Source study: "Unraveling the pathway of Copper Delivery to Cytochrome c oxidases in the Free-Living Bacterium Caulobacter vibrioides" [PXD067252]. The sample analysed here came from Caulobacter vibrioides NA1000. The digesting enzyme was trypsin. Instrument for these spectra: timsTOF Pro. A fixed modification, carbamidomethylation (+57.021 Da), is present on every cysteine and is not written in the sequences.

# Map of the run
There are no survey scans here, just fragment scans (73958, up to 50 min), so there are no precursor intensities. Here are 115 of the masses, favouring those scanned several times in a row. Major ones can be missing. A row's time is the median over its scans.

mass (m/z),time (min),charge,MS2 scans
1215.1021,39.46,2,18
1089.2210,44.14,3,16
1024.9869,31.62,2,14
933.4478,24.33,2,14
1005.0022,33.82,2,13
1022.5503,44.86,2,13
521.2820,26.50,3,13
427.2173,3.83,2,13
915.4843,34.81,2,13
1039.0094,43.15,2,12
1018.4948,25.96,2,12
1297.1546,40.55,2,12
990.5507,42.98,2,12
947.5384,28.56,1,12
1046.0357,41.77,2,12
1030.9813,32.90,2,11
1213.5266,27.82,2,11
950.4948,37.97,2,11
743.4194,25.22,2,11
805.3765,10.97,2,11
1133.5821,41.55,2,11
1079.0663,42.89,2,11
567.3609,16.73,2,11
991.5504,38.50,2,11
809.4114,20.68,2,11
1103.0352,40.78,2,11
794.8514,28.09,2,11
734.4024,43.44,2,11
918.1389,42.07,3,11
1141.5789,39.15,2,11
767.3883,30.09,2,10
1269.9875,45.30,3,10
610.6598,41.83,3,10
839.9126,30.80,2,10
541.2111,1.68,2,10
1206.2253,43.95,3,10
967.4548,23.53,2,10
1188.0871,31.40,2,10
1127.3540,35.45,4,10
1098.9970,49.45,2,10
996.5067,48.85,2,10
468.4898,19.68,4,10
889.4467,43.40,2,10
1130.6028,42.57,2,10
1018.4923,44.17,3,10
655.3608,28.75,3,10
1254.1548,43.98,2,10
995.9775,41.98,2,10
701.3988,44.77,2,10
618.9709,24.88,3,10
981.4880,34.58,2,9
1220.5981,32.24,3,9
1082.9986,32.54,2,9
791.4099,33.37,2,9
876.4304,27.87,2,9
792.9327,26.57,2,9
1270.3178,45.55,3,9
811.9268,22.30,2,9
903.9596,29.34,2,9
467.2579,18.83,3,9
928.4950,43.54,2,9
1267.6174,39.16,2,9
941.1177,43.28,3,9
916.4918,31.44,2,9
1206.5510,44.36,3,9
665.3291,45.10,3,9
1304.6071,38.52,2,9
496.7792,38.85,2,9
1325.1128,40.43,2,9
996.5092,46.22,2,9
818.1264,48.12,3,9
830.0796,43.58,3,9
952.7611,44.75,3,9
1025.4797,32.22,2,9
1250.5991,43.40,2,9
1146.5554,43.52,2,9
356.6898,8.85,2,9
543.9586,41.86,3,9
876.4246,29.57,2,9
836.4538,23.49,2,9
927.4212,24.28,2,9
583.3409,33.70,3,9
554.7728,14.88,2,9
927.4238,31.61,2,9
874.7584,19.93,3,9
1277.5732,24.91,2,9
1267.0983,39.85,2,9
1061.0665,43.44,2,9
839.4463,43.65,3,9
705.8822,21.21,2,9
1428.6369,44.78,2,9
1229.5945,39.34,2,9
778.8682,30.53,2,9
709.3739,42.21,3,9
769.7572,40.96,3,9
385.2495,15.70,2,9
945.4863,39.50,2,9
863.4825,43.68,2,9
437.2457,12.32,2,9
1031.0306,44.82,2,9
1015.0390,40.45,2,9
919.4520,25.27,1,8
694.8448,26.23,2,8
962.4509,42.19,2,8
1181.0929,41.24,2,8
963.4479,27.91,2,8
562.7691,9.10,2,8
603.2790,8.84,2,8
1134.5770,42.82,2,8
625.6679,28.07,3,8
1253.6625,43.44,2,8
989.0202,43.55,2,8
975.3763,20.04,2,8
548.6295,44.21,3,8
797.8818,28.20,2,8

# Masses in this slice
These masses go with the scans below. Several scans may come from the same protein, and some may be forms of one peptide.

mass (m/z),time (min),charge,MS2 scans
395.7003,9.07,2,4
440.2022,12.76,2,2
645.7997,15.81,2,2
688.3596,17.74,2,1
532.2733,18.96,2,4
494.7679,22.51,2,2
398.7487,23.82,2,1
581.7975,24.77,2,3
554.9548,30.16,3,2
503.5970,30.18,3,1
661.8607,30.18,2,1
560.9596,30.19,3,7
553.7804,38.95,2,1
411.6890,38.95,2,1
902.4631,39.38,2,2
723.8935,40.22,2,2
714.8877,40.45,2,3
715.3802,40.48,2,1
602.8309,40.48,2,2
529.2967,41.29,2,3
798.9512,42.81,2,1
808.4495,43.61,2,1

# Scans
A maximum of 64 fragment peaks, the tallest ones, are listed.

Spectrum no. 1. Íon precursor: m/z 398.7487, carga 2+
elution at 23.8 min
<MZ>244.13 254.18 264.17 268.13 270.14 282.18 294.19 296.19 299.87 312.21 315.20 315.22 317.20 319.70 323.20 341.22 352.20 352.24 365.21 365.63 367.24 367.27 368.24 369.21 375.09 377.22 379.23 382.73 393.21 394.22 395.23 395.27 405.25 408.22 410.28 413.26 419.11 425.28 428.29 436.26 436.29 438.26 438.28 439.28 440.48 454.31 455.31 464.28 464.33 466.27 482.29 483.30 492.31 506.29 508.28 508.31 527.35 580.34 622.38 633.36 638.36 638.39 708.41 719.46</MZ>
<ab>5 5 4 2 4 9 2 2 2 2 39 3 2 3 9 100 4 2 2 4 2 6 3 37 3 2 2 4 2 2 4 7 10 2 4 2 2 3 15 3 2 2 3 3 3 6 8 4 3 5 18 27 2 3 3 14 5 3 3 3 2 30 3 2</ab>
Fragment annotation: no ion series assigned
Peptide call: no confident match

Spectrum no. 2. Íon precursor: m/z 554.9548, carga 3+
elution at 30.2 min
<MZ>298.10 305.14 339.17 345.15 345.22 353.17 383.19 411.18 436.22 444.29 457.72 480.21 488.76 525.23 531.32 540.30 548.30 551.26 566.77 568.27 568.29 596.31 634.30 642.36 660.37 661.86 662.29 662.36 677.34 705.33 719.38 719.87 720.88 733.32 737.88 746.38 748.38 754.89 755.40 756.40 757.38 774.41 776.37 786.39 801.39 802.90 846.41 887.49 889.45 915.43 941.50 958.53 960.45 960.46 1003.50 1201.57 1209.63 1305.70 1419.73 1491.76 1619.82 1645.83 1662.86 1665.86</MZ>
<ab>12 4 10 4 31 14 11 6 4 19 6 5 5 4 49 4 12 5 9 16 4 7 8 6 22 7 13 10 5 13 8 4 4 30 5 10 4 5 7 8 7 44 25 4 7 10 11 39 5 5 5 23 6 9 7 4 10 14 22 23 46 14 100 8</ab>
Fragment annotation: 1662.86 -> precursor, 531.32 -> y5, 774.41 -> y7, 887.49 -> y8, 345.22 -> y3, 776.37 -> b8, 958.53 -> y9, 1491.76 -> y14-NH3, 1419.73 -> y13-H2O, 660.37 -> y6, 444.29 -> y4, 568.27 -> b6, 353.17 -> b7 2+, 1305.70 -> y12-NH3, 705.33 -> b7, 548.30 -> y10 2+, 746.38 -> y14-NH3 2+, 1209.63 -> y11, 662.36 -> y12 2+ isotope, 566.77 -> b11 2+, 719.38 -> y13 2+, 756.40 -> y7-H2O, 755.40 -> y14 2+ isotope, 661.86 -> y12 2+, 1003.50 -> b10, 596.31 -> y11-H2O 2+, 757.38 -> y7-NH3, 642.36 -> y6-H2O, 754.89 -> y14 2+, 889.45 -> b9, 677.34 -> a7, 941.50 -> y9-NH3, 436.22 -> b5-H2O
Peptide call: AT[Dehydrated]ADLNHALNESVAVR
Certainty: 85%
From: TonB-dependent receptor (CCNA_00028, A0A0H3C5S7)

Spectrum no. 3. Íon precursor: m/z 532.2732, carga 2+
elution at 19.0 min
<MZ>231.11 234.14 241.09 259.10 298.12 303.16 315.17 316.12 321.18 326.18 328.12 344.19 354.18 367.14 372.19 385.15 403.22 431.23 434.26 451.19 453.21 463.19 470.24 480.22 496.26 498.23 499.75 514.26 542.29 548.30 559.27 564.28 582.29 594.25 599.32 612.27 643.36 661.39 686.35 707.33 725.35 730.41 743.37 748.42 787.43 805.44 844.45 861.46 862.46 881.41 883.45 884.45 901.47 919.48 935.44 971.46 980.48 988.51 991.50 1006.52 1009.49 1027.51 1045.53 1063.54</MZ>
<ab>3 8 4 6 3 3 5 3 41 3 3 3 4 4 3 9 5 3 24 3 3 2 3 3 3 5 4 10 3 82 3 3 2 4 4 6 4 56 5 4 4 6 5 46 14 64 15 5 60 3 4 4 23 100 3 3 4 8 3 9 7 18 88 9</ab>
Fragment annotation: 919.48 -> y10, 548.30 -> y5, 805.44 -> y8, 862.46 -> y9, 661.39 -> y6, 748.42 -> y7, 321.18 -> y3, 434.26 -> y4, 901.47 -> y10-H2O, 844.45 -> y9-H2O, 787.43 -> y8-H2O, 1006.52 -> y11, 1063.54 -> precursor, 385.15 -> b6-H2O, 234.14 -> y2, 988.51 -> y11-H2O, 612.27 -> b8-H2O, 730.41 -> y7-H2O, 259.10 -> b4, 315.17 -> int. SIN, 743.37 -> b9, 498.23 -> b7-H2O, 403.22 -> y8 2+, 241.09 -> b4-H2O, 316.12 -> b5, 298.12 -> b5-H2O, 303.16 -> y3-H2O, 372.19 -> int. GSIN, 231.11 -> a4
Peptide call: GSGGGSINLSSK
Certainty: 99%
From: TonB-dependent receptor (CCNA_00028, A0A0H3C5S7)

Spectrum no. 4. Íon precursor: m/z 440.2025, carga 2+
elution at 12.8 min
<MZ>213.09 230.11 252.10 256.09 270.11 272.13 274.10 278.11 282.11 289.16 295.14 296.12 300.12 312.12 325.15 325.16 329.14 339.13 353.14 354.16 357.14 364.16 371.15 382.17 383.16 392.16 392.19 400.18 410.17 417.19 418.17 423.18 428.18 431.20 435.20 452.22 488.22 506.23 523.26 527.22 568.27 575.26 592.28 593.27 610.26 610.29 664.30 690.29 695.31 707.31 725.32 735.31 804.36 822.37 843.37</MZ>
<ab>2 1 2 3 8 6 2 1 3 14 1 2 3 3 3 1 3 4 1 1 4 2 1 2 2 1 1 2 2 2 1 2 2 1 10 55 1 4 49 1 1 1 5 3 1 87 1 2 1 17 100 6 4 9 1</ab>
Fragment annotation: 725.32 -> y7, 610.29 -> y6, 452.22 -> y4, 523.26 -> y5, 707.31 -> y7-H2O, 289.16 -> y3, 435.20 -> y4-NH3, 822.37 -> y8, 270.11 -> b3, 272.13 -> y3-NH3, 592.28 -> y6-H2O, 339.13 -> b4-H2O, 357.14 -> b4, 804.36 -> y8-H2O, 506.23 -> y5-NH3, 300.12 -> int. PDS, 593.27 -> y6-NH3, 282.11 -> int. PDS-H2O, 329.14 -> a4, 400.18 -> a5, 428.18 -> b5, 410.17 -> b5-H2O, 213.09 -> int. PD, 252.10 -> b3-H2O, 274.10 -> int. DSA, 431.20 -> precursor-H2O 2+, 278.11 -> int. YGG, 354.16 -> y7-H2O 2+
Peptide call: GPDSAYGGR
Certainty: 99%
From: TonB-dependent receptor (CCNA_00028, A0A0H3C5S7)

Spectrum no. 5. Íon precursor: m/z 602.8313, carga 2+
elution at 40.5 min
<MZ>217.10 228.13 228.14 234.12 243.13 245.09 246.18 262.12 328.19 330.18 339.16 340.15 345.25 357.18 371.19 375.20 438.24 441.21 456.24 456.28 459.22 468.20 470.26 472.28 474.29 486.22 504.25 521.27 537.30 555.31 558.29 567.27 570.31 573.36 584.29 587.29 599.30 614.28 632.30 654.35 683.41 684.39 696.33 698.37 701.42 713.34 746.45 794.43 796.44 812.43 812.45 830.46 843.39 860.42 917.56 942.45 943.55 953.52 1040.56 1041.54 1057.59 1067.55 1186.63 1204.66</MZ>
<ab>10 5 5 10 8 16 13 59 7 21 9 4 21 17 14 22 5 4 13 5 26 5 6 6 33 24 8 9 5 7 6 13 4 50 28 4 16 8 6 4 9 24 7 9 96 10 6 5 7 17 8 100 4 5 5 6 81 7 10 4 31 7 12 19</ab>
Fragment annotation: 830.46 -> y7, 701.42 -> y6, 943.55 -> y8, 262.12 -> b2, 573.36 -> y5, 474.29 -> y4, 1057.59 -> y9, 486.22 -> int. EQVE, 684.39 -> y6-NH3, 375.20 -> b3, 345.25 -> y3, 1204.66 -> precursor, 357.18 -> int. NLE, 245.09 -> b2-NH3, 371.19 -> int. LEQ, 456.24 -> int. QVEV, 246.18 -> y2, 1040.56 -> y9-NH3, 234.12 -> a2, 683.41 -> y6-H2O, 504.25 -> b4, 812.45 -> y7-H2O, 243.13 -> int. LE, 328.19 -> int. VEV, 470.26 -> int. LEQV, 472.28 -> y8 2+, 942.45 -> b8-NH3, 860.42 -> b7, 456.28 -> y4-H2O, 843.39 -> b7-NH3
Peptide call: FNLEQVEVVK
Certainty: 99%
From: TonB-dependent receptor (CCNA_00028, A0A0H3C5S7)

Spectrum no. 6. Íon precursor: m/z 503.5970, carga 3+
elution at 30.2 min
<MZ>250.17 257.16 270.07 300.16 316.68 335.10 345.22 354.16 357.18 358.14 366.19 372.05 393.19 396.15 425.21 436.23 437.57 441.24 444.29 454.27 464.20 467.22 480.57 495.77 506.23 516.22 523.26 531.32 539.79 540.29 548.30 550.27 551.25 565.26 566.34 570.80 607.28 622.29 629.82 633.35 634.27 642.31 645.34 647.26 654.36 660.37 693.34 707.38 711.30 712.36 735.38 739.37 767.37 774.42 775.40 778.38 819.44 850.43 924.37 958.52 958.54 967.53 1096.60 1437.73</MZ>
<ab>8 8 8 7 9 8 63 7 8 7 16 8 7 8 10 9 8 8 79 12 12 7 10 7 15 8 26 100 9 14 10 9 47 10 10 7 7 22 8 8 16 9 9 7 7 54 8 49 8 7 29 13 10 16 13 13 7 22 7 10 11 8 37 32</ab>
Against scan 2, the neutral mass is about 154.07 Da lighter. Recurring here: scan 2's y3, y4, y5, y6, y7, y9 and y10 2+. Shifted by that mass: that scan's b7 to 551.25 (b5 here), b8 to 622.29 (b6 here), b9 to 735.38 (b7 here).
Fragment annotation: 531.32 -> y5, 444.29 -> y4, 345.22 -> y3, 660.37 -> y6, 707.38 -> a7, 551.25 -> b5, 1437.73 -> y13, 735.38 -> b7, 523.26 -> a5, 622.29 -> b6, 774.42 -> y7, 548.30 -> y10 2+, 425.21 -> b8 2+, 958.52 -> y9, 539.79 -> y10-NH3 2+, 436.23 -> int. LNHA, 257.16 -> y2-NH3, 357.18 -> int. LNE, 300.16 -> b3
Peptide call: ADLNHALNESVAVR
Certainty: 99%
From: TonB-dependent receptor (CCNA_00028, A0A0H3C5S7)

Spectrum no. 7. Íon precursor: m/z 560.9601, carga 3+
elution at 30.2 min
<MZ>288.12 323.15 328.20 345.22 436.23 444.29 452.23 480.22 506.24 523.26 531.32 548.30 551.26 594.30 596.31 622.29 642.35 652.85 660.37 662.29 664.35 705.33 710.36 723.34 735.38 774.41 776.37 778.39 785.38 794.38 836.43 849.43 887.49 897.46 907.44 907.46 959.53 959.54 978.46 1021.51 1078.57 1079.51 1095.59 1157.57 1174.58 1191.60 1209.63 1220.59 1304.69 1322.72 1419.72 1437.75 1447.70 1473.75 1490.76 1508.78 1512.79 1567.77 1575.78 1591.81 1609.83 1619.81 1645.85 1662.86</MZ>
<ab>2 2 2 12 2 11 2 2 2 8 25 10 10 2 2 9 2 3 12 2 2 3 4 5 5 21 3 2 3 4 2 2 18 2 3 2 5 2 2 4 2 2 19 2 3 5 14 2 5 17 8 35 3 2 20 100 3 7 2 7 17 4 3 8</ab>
Against scan 2, this peptide measures about 18.02 Da heavier. Shared peaks include scan 2's y3, y4, y5, y6, y7, y8, y10 2+ and y11. Moved by the same mass: that scan's b7 to 723.34, b8 to 794.38, b9 to 907.46, b10 to 1021.51.
Fragment annotation: 1508.78 -> y14, 1437.75 -> y13, 531.32 -> y5, 774.41 -> y7, 1095.59 -> y10, 887.49 -> y8, 1322.72 -> y12, 1609.83 -> y15, 1209.63 -> y11, 345.22 -> y3, 660.37 -> y6, 444.29 -> y4, 548.30 -> y10 2+, 1591.81 -> y15-H2O, 723.34 -> b7, 794.38 -> b8, 1021.51 -> b10, 705.33 -> b7-H2O, 776.37 -> b8-H2O, 642.35 -> y6-H2O, 288.12 -> int. TAD, 436.23 -> int. LNHA, 480.22 -> int. DLNH, 907.46 -> b9, 328.20 -> y3-NH3, 1078.57 -> y10-NH3, 323.15 -> int. NHA
Peptide call: ATADLNHALNESVAVR
Certainty: 99%
From: TonB-dependent receptor (CCNA_00028, A0A0H3C5S7)

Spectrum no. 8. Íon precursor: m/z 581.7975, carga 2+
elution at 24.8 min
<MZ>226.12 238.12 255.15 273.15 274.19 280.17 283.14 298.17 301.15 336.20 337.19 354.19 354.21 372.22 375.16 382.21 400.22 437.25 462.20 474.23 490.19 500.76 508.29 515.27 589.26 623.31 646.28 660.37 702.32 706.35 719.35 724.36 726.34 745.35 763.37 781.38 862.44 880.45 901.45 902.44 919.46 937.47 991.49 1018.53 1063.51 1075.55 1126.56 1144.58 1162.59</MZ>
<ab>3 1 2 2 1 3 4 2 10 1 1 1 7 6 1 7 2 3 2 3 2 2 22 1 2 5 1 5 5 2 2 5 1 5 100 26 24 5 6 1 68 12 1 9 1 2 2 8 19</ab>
Fragment annotation: 763.37 -> y7, 919.46 -> y9, 862.44 -> y8, 508.29 -> y4, 1162.59 -> precursor, 301.15 -> b4, 1018.53 -> y10, 382.21 -> b5-H2O, 901.45 -> y9-H2O, 372.22 -> a5, 623.31 -> y5, 283.14 -> b4-H2O, 226.12 -> b3-H2O, 437.25 -> y3, 500.76 -> y10-H2O 2+, 400.22 -> b5, 706.35 -> y6, 902.44 -> y9-NH3, 274.19 -> y2, 726.34 -> b9
Peptide call: GSVGVGT[Dehydrated]DAYVR
Certainty: 75%
From: TonB-dependent receptor (CCNA_00028, A0A0H3C5S7), if the peptide is right

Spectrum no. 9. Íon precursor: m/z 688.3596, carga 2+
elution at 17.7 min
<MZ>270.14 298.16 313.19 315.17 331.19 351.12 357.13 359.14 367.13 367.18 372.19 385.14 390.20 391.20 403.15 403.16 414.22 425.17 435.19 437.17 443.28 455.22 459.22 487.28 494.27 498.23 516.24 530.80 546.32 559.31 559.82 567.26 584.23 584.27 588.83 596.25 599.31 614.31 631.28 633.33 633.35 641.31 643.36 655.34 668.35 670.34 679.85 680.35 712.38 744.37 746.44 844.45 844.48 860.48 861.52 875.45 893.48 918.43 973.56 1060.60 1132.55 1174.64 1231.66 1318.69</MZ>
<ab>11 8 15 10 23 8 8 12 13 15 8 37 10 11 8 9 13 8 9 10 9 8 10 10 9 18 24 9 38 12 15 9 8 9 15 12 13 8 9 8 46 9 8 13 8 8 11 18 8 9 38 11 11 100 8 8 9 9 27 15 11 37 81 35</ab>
Relative to scan 3, this peptide measures about 312.17 Da heavier. Shifted by that mass: that scan's y2 to 546.32 (y5 here), y3 to 633.35 (y6 here), y4 to 746.44 (y7 here), y5 to 860.48 (y8 here), y6 to 973.56 (y9 here).
Fragment annotation: 860.48 -> y8, 1231.66 -> y13, 633.35 -> y6, 746.44 -> y7, 546.32 -> y5, 385.14 -> b6-H2O, 1174.64 -> y12, 1318.69 -> y14, 973.56 -> y9, 516.24 -> b7, 331.19 -> y3, 498.23 -> b7-H2O, 680.35 -> precursor-NH3 2+ isotope, 1060.60 -> y10, 313.19 -> y3-H2O, 559.31 -> y11 2+, 1132.55 -> b13, 679.85 -> precursor-NH3 2+, 390.20 -> int. SSKS, 487.28 -> y9 2+, 530.80 -> y10 2+, 403.15 -> b6
Peptide call: GSGGGSINLSSKSPK
Certainty: 99%
From: TonB-dependent receptor (CCNA_00028, A0A0H3C5S7)

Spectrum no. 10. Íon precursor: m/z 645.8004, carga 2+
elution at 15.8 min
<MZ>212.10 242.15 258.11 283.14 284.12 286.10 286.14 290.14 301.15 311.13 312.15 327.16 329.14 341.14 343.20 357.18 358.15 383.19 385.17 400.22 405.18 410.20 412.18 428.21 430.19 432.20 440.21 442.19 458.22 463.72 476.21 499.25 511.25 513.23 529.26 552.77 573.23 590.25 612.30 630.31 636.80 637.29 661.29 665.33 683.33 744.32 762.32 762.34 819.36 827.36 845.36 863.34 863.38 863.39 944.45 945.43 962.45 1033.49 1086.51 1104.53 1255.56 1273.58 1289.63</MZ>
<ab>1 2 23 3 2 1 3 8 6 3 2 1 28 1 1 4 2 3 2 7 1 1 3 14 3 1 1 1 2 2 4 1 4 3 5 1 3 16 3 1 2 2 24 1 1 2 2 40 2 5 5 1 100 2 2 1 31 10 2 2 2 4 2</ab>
Fragment annotation: 863.38 -> y8, 762.34 -> y7, 962.45 -> y9, 329.14 -> b4, 661.29 -> y6, 258.11 -> b3, 590.25 -> y5, 428.21 -> b5, 1033.49 -> y10, 290.14 -> y2, 400.22 -> a5, 301.15 -> a4, 529.26 -> b6, 476.21 -> y4, 357.18 -> int. DAAV, 511.25 -> b6-H2O, 612.30 -> b7-H2O, 573.23 -> y5-NH3, 311.13 -> b4-H2O, 944.45 -> y9-H2O, 1104.53 -> y11, 637.29 -> precursor-NH3 2+, 636.80 -> precursor-H2O 2+, 1086.51 -> y11-H2O, 242.15 -> int. AAV, 405.18 -> y3, 410.20 -> b5-H2O, 683.33 -> b8-H2O, 945.43 -> y9-NH3, 630.31 -> b7, 552.77 -> y11 2+, 432.20 -> y8 2+, 343.20 -> int. AAVT
Peptide call: ADAAVTTANADDR
Certainty: 99%
From: TonB-dependent receptor (CCNA_00028, A0A0H3C5S7)

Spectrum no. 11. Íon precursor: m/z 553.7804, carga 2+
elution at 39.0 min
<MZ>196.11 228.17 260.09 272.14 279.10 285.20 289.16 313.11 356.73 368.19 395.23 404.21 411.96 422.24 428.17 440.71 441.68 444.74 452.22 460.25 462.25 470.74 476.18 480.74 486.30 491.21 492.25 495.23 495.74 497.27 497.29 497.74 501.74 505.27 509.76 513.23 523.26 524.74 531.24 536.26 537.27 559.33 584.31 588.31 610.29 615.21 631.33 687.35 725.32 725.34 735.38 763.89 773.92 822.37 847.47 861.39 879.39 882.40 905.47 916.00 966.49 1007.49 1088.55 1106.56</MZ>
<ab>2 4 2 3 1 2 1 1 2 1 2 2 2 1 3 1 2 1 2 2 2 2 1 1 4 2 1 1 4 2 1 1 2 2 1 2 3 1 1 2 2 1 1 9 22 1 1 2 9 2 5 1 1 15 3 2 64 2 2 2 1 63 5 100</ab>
Against scan 4, this peptide measures about 227.16 Da heavier. The peaks in common include scan 4's y3, y4, y5, y6, y7 and y8. Moved by the same mass: that scan's b3 to 497.27 (b5 here), b4 to 584.31 (b6 here).
Fragment annotation: 1106.56 -> precursor, 879.39 -> y9, 1007.49 -> y10, 610.29 -> y6, 822.37 -> y8, 725.32 -> y7, 228.17 -> b2, 495.74 -> y10-NH3 2+, 272.14 -> y3-NH3, 523.26 -> y5, 452.22 -> y4, 285.20 -> b3, 861.39 -> y9-H2O, 497.27 -> b5, 584.31 -> b6, 289.16 -> y3
Peptide call: VKGPDSAYGGR
Certainty: 99%
From: TonB-dependent receptor (CCNA_00028, A0A0H3C5S7)

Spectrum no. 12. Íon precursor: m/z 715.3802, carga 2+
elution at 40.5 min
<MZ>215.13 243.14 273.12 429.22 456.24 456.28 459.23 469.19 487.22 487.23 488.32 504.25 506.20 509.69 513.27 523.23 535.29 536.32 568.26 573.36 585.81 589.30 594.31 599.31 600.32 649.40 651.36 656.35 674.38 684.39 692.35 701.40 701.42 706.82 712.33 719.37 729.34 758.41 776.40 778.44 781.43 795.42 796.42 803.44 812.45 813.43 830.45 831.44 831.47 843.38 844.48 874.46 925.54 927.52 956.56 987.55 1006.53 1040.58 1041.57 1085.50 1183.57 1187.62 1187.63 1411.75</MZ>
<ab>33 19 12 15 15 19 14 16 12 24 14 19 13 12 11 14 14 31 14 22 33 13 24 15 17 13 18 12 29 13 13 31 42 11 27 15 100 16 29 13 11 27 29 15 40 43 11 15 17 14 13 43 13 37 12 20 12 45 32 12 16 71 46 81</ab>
Fragment annotation: 729.34 -> b6-NH3, 1187.63 -> y10, 1040.58 -> y9, 813.43 -> y7, 585.81 -> y10-NH3 2+, 796.42 -> y7-NH3, 795.42 -> y7-H2O, 594.31 -> y10 2+, 573.36 -> y5, 243.14 -> b2, 456.28 -> y4-H2O, 504.25 -> b4, 599.31 -> b5-H2O, 684.39 -> y6, 1085.50 -> b9, 487.22 -> b4-NH3
Peptide call: EIFNLEQ[Ammonia-loss]VEVVK
Certainty: 30%
Other candidates: EIFN[Ammonia-loss]LEQVEVVK [15%]
From: TonB-dependent receptor (CCNA_00028, A0A0H3C5S7), if the peptide is right

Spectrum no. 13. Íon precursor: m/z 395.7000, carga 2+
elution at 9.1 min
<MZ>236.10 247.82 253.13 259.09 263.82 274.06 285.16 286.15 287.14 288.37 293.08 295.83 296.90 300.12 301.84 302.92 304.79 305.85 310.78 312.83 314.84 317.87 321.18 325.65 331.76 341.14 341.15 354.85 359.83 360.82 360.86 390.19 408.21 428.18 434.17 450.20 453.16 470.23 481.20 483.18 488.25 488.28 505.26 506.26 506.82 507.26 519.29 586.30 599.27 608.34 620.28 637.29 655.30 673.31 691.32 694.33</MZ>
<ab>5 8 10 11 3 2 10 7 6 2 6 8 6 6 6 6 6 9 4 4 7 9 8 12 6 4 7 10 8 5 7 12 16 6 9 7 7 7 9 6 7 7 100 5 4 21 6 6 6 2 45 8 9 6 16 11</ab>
Fragment annotation: 505.26 -> y5, 620.28 -> y6, 691.32 -> y7, 408.21 -> y4, 390.19 -> y4-H2O, 253.13 -> y5 2+, 321.18 -> y3, 470.23 -> b5, 300.12 -> int. DPS, 673.31 -> y7-H2O
Peptide call: VADPSSSK
Certainty: 99%
From: TonB-dependent receptor (CCNA_00028, A0A0H3C5S7)

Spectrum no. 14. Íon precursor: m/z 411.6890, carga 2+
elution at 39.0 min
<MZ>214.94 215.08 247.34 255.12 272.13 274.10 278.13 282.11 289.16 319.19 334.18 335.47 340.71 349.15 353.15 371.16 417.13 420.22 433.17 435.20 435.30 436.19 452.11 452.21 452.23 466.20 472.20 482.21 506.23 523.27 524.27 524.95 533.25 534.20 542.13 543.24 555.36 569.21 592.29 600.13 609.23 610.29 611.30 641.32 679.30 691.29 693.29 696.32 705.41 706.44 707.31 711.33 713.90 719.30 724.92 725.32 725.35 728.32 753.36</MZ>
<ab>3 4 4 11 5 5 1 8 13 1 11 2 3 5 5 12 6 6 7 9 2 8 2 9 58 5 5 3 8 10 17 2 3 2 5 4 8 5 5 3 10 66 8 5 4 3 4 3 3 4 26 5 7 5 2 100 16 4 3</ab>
Against scan 4, this peptide measures about 57.03 Da lighter. Recurring here: scan 4's y3, y4, y6 and y7. Shifted by that mass: scan 4's b5 to 371.16 (b4 here).
Fragment annotation: 725.32 -> y7, 610.29 -> y6, 452.23 -> y4, 707.31 -> y7-H2O, 289.16 -> y3, 371.16 -> b4, 435.20 -> y4-NH3, 506.23 -> y5-NH3, 282.11 -> b3-H2O, 592.29 -> y6-H2O, 272.13 -> y3-NH3, 349.15 -> int. AYGG, 353.15 -> b4-H2O, 274.10 -> int. DSA
Peptide call: PDSAYGGR
Certainty: 95%
From: TonB-dependent receptor (CCNA_00028, A0A0H3C5S7)

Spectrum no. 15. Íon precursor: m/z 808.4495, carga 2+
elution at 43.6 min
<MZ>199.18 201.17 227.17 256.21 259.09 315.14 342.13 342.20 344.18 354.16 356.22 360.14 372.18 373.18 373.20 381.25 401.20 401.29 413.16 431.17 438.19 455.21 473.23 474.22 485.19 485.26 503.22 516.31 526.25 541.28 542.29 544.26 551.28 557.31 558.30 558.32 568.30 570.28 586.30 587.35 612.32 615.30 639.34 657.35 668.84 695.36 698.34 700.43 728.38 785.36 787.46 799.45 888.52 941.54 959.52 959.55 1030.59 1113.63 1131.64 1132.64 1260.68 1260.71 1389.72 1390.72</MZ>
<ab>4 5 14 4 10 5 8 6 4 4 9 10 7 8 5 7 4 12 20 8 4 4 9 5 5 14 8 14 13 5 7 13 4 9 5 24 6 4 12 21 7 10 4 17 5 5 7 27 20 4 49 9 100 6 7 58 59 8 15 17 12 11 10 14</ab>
Fragment annotation: 888.52 -> y8, 1030.59 -> y10, 959.55 -> y9, 787.46 -> y7, 700.43 -> y6, 587.35 -> y5, 728.38 -> b7, 657.35 -> b6, 1132.64 -> y11 isotope, 1131.64 -> y11, 485.26 -> b4, 227.17 -> b2, 516.31 -> y4, 1390.72 -> y13 isotope, 1260.68 -> y12, 586.30 -> b5, 401.29 -> y3, 259.09 -> int. EQ[Deamidated], 360.14 -> int. EQ[Deamidated]T, 1389.72 -> y13, 473.23 -> int. IEQ[Deamidated]T, 799.45 -> precursor-H2O 2+, 557.31 -> y11-H2O 2+, 356.22 -> b3, 342.13 -> int. EQ[Deamidated]T-H2O, 431.17 -> int. EQ[Deamidated]TA, 1113.63 -> y11-H2O, 372.18 -> int. IEQ[Deamidated], 568.30 -> b5-H2O, 342.20 -> int. DIL, 941.54 -> y9-H2O, 695.36 -> y13 2+, 373.20 -> int. ATSL, 639.34 -> b6-H2O
Peptide call: IIEQ[Deamidated]TAATSLADILR
Certainty: 99%
From: TonB-dependent receptor (CCNA_00028, A0A0H3C5S7)

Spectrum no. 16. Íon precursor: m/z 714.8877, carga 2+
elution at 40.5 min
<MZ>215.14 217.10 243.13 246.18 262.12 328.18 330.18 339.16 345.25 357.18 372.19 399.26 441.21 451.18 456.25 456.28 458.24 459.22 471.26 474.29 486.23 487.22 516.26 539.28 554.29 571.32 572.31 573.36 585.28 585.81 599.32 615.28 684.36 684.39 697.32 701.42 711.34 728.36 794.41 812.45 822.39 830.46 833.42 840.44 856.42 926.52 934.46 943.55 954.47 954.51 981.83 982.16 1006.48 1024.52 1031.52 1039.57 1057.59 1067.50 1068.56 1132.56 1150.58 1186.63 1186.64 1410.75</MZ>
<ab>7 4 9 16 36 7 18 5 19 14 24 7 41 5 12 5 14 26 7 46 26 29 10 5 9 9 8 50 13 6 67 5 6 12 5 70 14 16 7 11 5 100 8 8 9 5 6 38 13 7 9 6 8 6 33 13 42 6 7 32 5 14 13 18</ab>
Against scan 5, this peptide measures about 224.11 Da heavier. The peaks in common include scan 5's y2, y3, y4, y5, y6, y7, y8 and y9. Shifted by that mass: that scan's b2 to 486.23 (b4 here), b3 to 599.32 (b5 here), b4 to 728.36 (b6 here).
Fragment annotation: 830.46 -> y7, 701.42 -> y6, 599.32 -> b5, 573.36 -> y5, 474.29 -> y4, 1057.59 -> y9, 943.55 -> y8, 262.12 -> int. FN, 486.23 -> b4, 372.19 -> b3, 345.25 -> y3, 728.36 -> b6, 246.18 -> y2, 711.34 -> b6-NH3, 458.24 -> a4, 357.18 -> int. NLE, 1039.57 -> y9-H2O, 1186.64 -> y10-H2O, 456.25 -> int. QVEV, 684.39 -> y6-NH3, 812.45 -> y7-H2O, 571.32 -> a5, 856.42 -> b7, 1067.50 -> b9-NH3, 339.16 -> int. NLE-H2O, 926.52 -> y8-NH3, 456.28 -> y4-H2O
Peptide call: [Glu->pyro-Glu]-EIFNLEQVEVVK
Certainty: 75%
From: TonB-dependent receptor (CCNA_00028, A0A0H3C5S7), if the peptide is right

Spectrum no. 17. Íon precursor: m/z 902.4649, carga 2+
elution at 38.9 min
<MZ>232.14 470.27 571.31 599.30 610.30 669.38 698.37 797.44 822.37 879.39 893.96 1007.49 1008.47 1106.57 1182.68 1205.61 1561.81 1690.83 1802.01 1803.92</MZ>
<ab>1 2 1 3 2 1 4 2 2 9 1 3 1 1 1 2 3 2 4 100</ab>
Against scan 11, the neutral mass is about 697.37 Da heavier. Shared peaks include scan 11's y6, y8, y9 and y10.
Fragment annotation: 1803.92 -> precursor, 879.39 -> y9, 698.37 -> b6, 599.30 -> b5, 1561.81 -> y15, 1007.49 -> y10, 1205.61 -> y12, 822.37 -> y8, 797.44 -> b7, 610.30 -> y6, 470.27 -> b4, 1690.83 -> y16, 893.96 -> precursor-NH3 2+, 1106.57 -> y11, 571.31 -> a5, 232.14 -> y2
Peptide call: LEQVEVVKGPDSAYGGR
Certainty: 99%
From: TonB-dependent receptor (CCNA_00028, A0A0H3C5S7)

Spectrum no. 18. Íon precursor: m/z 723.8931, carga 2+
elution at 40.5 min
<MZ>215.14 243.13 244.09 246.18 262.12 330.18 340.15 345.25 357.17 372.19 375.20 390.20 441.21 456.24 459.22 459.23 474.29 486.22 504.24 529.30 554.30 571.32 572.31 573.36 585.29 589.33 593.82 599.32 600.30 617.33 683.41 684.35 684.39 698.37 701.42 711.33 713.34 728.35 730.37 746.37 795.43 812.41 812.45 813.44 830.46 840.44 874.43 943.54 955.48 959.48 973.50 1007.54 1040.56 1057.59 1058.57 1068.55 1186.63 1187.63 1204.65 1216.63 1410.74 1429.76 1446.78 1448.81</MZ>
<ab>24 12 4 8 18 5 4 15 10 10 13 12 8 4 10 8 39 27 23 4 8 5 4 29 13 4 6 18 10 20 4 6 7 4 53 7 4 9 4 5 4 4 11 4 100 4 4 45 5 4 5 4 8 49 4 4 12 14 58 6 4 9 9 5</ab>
Compared with scan 5, this peptide measures about 242.12 Da heavier. Shared peaks include that scan's y2, y3, y4, y5, y6, y7, y8 and y9. Moved by the same mass: scan 5's b2 to 504.24 (b4 here), b3 to 617.33 (b5 here), b4 to 746.37 (b6 here).
Fragment annotation: 830.46 -> y7, 1204.65 -> y10, 701.42 -> y6, 1057.59 -> y9, 943.54 -> y8, 474.29 -> y4, 573.36 -> y5, 215.14 -> a2, 504.24 -> b4, 617.33 -> b5, 262.12 -> int. FN, 599.32 -> b5-H2O, 345.25 -> y3, 1187.63 -> y10-NH3, 375.20 -> int. IFN, 390.20 -> b3, 243.13 -> b2, 812.45 -> y7-H2O, 600.30 -> b5-NH3, 372.19 -> b3-H2O, 357.17 -> int. NLE, 1446.78 -> precursor, 1040.56 -> y9-NH3, 246.18 -> y2, 684.39 -> y6-NH3, 973.50 -> b8, 746.37 -> b6, 813.44 -> y7-NH3, 529.30 -> y9 2+, 589.33 -> a5, 456.24 -> int. QVEV, 683.41 -> y6-H2O, 874.43 -> b7
Peptide call: EIFNLEQVEVVK
Certainty: 99%
From: TonB-dependent receptor (CCNA_00028, A0A0H3C5S7)

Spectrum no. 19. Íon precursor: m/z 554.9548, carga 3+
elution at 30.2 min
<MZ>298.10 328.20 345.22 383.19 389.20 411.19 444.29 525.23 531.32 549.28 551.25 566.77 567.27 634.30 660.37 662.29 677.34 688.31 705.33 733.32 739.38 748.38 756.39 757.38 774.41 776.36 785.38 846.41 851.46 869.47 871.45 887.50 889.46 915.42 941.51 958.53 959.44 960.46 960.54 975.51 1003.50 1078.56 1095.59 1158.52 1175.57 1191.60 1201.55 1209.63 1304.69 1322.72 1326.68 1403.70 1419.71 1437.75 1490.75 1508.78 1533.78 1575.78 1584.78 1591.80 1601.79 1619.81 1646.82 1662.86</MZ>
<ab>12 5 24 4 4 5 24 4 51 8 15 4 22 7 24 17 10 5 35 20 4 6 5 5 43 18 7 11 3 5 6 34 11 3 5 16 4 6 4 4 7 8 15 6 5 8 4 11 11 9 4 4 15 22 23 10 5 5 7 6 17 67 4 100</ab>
Fragment annotation: no ion series assigned
Peptide call: none found

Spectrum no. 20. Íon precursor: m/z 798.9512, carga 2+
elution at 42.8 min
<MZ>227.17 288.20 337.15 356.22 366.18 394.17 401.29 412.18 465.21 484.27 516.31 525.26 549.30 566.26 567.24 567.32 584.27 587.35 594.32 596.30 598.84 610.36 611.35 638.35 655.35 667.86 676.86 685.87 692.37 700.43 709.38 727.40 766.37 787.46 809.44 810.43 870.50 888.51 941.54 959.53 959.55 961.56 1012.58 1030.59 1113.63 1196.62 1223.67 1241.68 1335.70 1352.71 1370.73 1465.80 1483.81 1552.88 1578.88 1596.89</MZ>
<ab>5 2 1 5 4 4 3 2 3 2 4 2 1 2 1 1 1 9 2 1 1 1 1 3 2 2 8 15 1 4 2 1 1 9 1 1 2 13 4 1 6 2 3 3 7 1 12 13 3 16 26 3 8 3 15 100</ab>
Relative to scan 15, this peptide measures about 19.00 Da lighter. Shared peaks include scan 15's y3, y4, y5, y6, y7, y8, y9 and y10. Shifted by that mass: that scan's b5 to 567.32, b6 to 638.35, b7 to 709.38, y12 to 1241.68, y13 to 1370.73.
Fragment annotation: 1596.89 -> precursor, 1370.73 -> y13, 1352.71 -> y13-H2O, 685.87 -> y13 2+, 1241.68 -> y12, 888.51 -> y8, 1223.67 -> y12-H2O, 787.46 -> y7, 587.35 -> y5, 676.86 -> y13-H2O 2+, 1483.81 -> y14, 1113.63 -> y11, 959.55 -> y9, 356.22 -> b3, 227.17 -> b2, 700.43 -> y6, 941.54 -> y9-H2O, 516.31 -> y4, 638.35 -> b6, 1012.58 -> y10-H2O, 401.29 -> y3, 1030.59 -> y10, 1465.80 -> y14-H2O, 288.20 -> y2, 870.50 -> y8-H2O, 412.18 -> int. EQT[Dehydrated]A, 709.38 -> b7, 484.27 -> b4, 1196.62 -> b12, 567.32 -> b5, 810.43 -> b8, 549.30 -> b5-H2O, 692.37 -> b7-NH3
Peptide call: IIEQT[Dehydrated]AATSLADILR
Certainty: 90%
From: TonB-dependent receptor (CCNA_00028, A0A0H3C5S7)

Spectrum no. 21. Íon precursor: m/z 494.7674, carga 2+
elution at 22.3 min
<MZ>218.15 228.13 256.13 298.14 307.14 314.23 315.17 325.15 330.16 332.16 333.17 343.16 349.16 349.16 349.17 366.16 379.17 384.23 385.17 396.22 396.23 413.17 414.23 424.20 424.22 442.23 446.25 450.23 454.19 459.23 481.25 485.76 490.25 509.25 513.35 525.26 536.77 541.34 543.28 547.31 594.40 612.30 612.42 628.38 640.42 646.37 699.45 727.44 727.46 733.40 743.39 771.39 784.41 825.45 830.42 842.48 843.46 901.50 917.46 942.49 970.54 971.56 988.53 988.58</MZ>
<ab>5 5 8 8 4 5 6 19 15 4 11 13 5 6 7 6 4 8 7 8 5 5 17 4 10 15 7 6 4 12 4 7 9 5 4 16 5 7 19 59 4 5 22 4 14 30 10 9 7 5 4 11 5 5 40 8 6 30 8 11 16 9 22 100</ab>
Fragment annotation: 547.31 -> y5, 646.37 -> y6, 901.50 -> y9, 988.53 -> precursor, 325.15 -> b4-H2O, 543.28 -> b6, 525.26 -> b6-H2O, 442.23 -> b5, 343.16 -> b4, 771.39 -> b8, 333.17 -> y3, 424.22 -> b5-H2O, 256.13 -> b3, 485.76 -> precursor-H2O 2+, 315.17 -> y3-H2O, 218.15 -> y2, 784.41 -> y8-H2O, 733.40 -> y7, 228.13 -> a3, 743.39 -> a8
Peptide call: SVS[Dehydrated]SVTIDAK
Certainty: 80%
Other candidates: SVSS[Dehydrated]VTIDAK [5%]
From: TonB-dependent receptor (CCNA_00028, A0A0H3C5S7)

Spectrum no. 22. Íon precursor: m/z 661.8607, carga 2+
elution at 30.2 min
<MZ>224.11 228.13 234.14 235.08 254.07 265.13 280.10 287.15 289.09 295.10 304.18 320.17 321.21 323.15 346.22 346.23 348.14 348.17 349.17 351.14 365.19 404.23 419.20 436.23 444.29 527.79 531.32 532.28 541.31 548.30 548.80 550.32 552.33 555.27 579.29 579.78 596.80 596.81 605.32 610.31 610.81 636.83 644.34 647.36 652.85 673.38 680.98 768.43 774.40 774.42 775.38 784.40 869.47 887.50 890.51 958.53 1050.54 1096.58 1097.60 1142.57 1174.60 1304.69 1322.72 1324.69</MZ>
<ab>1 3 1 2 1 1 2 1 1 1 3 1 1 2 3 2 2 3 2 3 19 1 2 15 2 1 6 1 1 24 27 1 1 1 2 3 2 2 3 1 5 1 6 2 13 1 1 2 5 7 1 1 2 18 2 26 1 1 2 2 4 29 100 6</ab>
Against scan 6, this peptide measures about 186.06 Da lighter. The peaks in common include scan 6's y4, y5, y7, y9 and y10 2+. Shifted by that mass: that scan's b5 to 365.19 (b3 here), b6 to 436.23 (b4 here).
Fragment annotation: 1322.72 -> precursor, 548.80 -> y10 2+ isotope, 958.53 -> y9, 548.30 -> y10 2+, 365.19 -> b3, 887.50 -> y8, 436.23 -> b4, 774.42 -> y7, 531.32 -> y5, 228.13 -> b2, 348.17 -> b3-NH3, 605.32 -> y11 2+, 323.15 -> int. NHA, 419.20 -> b4-NH3, 444.29 -> y4, 596.81 -> y11-NH3 2+, 775.38 -> b7-NH3, 532.28 -> b5-NH3
Peptide call: LNHALNESVAVR
Certainty: 99%
From: TonB-dependent receptor (CCNA_00028, A0A0H3C5S7)

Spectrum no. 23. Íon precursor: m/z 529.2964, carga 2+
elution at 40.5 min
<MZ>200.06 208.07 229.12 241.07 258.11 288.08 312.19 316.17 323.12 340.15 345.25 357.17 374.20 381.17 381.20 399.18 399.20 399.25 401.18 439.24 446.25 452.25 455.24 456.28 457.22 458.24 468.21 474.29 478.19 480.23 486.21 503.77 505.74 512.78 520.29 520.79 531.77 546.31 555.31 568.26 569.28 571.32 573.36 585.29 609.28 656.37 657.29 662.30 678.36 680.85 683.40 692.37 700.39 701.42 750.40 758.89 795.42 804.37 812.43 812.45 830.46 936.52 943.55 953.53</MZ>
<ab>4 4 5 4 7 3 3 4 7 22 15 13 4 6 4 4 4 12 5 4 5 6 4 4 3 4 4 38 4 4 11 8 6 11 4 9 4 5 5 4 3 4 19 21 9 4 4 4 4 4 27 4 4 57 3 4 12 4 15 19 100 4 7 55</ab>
Compared with scan 5, the neutral mass is about 147.07 Da lighter. The peaks in common include scan 5's y3, y4, y5, y6, y7 and y8. Shifted by that mass: that scan's b4 to 357.17 (b3 here).
Fragment annotation: 830.46 -> y7, 701.42 -> y6, 474.29 -> y4, 683.40 -> y6-H2O, 340.15 -> b3-NH3, 573.36 -> y5, 812.45 -> y7-H2O, 345.25 -> y3, 812.43 -> b7, 357.17 -> b3, 520.79 -> precursor-NH3 2+, 943.55 -> y8, 258.11 -> int. EQ, 229.12 -> int. VE, 468.21 -> b4-NH3, 456.28 -> y4-H2O, 520.29 -> precursor-H2O 2+
Peptide call: NLEQVEVVK
Certainty: 99%
From: TonB-dependent receptor (CCNA_00028, A0A0H3C5S7)

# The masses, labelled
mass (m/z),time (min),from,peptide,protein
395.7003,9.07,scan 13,VADPSSSK,TonB-dependent receptor (A0A0H3C5S7)
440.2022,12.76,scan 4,GPDSAYGGR,TonB-dependent receptor (A0A0H3C5S7)
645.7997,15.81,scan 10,ADAAVTTANADDR,TonB-dependent receptor (A0A0H3C5S7)
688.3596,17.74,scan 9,GSGGGSINLSSKSPK,TonB-dependent receptor (A0A0H3C5S7)
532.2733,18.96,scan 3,GSGGGSINLSSK,TonB-dependent receptor (A0A0H3C5S7)
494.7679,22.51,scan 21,SVS[Dehydrated]SVTIDAK (site uncertain),TonB-dependent receptor (A0A0H3C5S7)
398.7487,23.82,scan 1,not assigned,-
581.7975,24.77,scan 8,GSVGVGT[Dehydrated]DAYVR (uncertain),"TonB-dependent receptor (A0A0H3C5S7), if the peptide is right"
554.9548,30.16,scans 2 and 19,AT[Dehydrated]ADLNHALNESVAVR,TonB-dependent receptor (A0A0H3C5S7)
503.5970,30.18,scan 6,ADLNHALNESVAVR,TonB-dependent receptor (A0A0H3C5S7)
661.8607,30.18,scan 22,LNHALNESVAVR,TonB-dependent receptor (A0A0H3C5S7)
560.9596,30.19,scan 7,ATADLNHALNESVAVR,TonB-dependent receptor (A0A0H3C5S7)
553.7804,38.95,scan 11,VKGPDSAYGGR,TonB-dependent receptor (A0A0H3C5S7)
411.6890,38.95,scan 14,PDSAYGGR,TonB-dependent receptor (A0A0H3C5S7)
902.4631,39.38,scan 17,LEQVEVVKGPDSAYGGR,TonB-dependent receptor (A0A0H3C5S7)
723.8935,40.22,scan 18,EIFNLEQVEVVK,TonB-dependent receptor (A0A0H3C5S7)
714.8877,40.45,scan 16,[Glu->pyro-Glu]-EIFNLEQVEVVK (uncertain),"TonB-dependent receptor (A0A0H3C5S7), if the peptide is right"
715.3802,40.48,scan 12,EIFNLEQ[Ammonia-loss]VEVVK (only a guess),"TonB-dependent receptor (A0A0H3C5S7), if the peptide is right"
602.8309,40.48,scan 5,FNLEQVEVVK,TonB-dependent receptor (A0A0H3C5S7)
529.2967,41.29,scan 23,NLEQVEVVK,TonB-dependent receptor (A0A0H3C5S7)
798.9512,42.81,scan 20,IIEQT[Dehydrated]AATSLADILR,TonB-dependent receptor (A0A0H3C5S7)
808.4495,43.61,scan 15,IIEQ[Deamidated]TAATSLADILR,TonB-dependent receptor (A0A0H3C5S7)

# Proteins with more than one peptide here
- Scans 2, 3, 4, 5, 6, 7, 9, 10, 11, 13, 14, 15, 17, 18, 20, 21, 22 and 23: 16 peptides of TonB-dependent receptor (CCNA_00028, A0A0H3C5S7). These scans cover residues 41-63, 65-72, 91-105, 150-185 and 204-219 of its 773 residues. Scans 8, 12 and 16 may belong here too.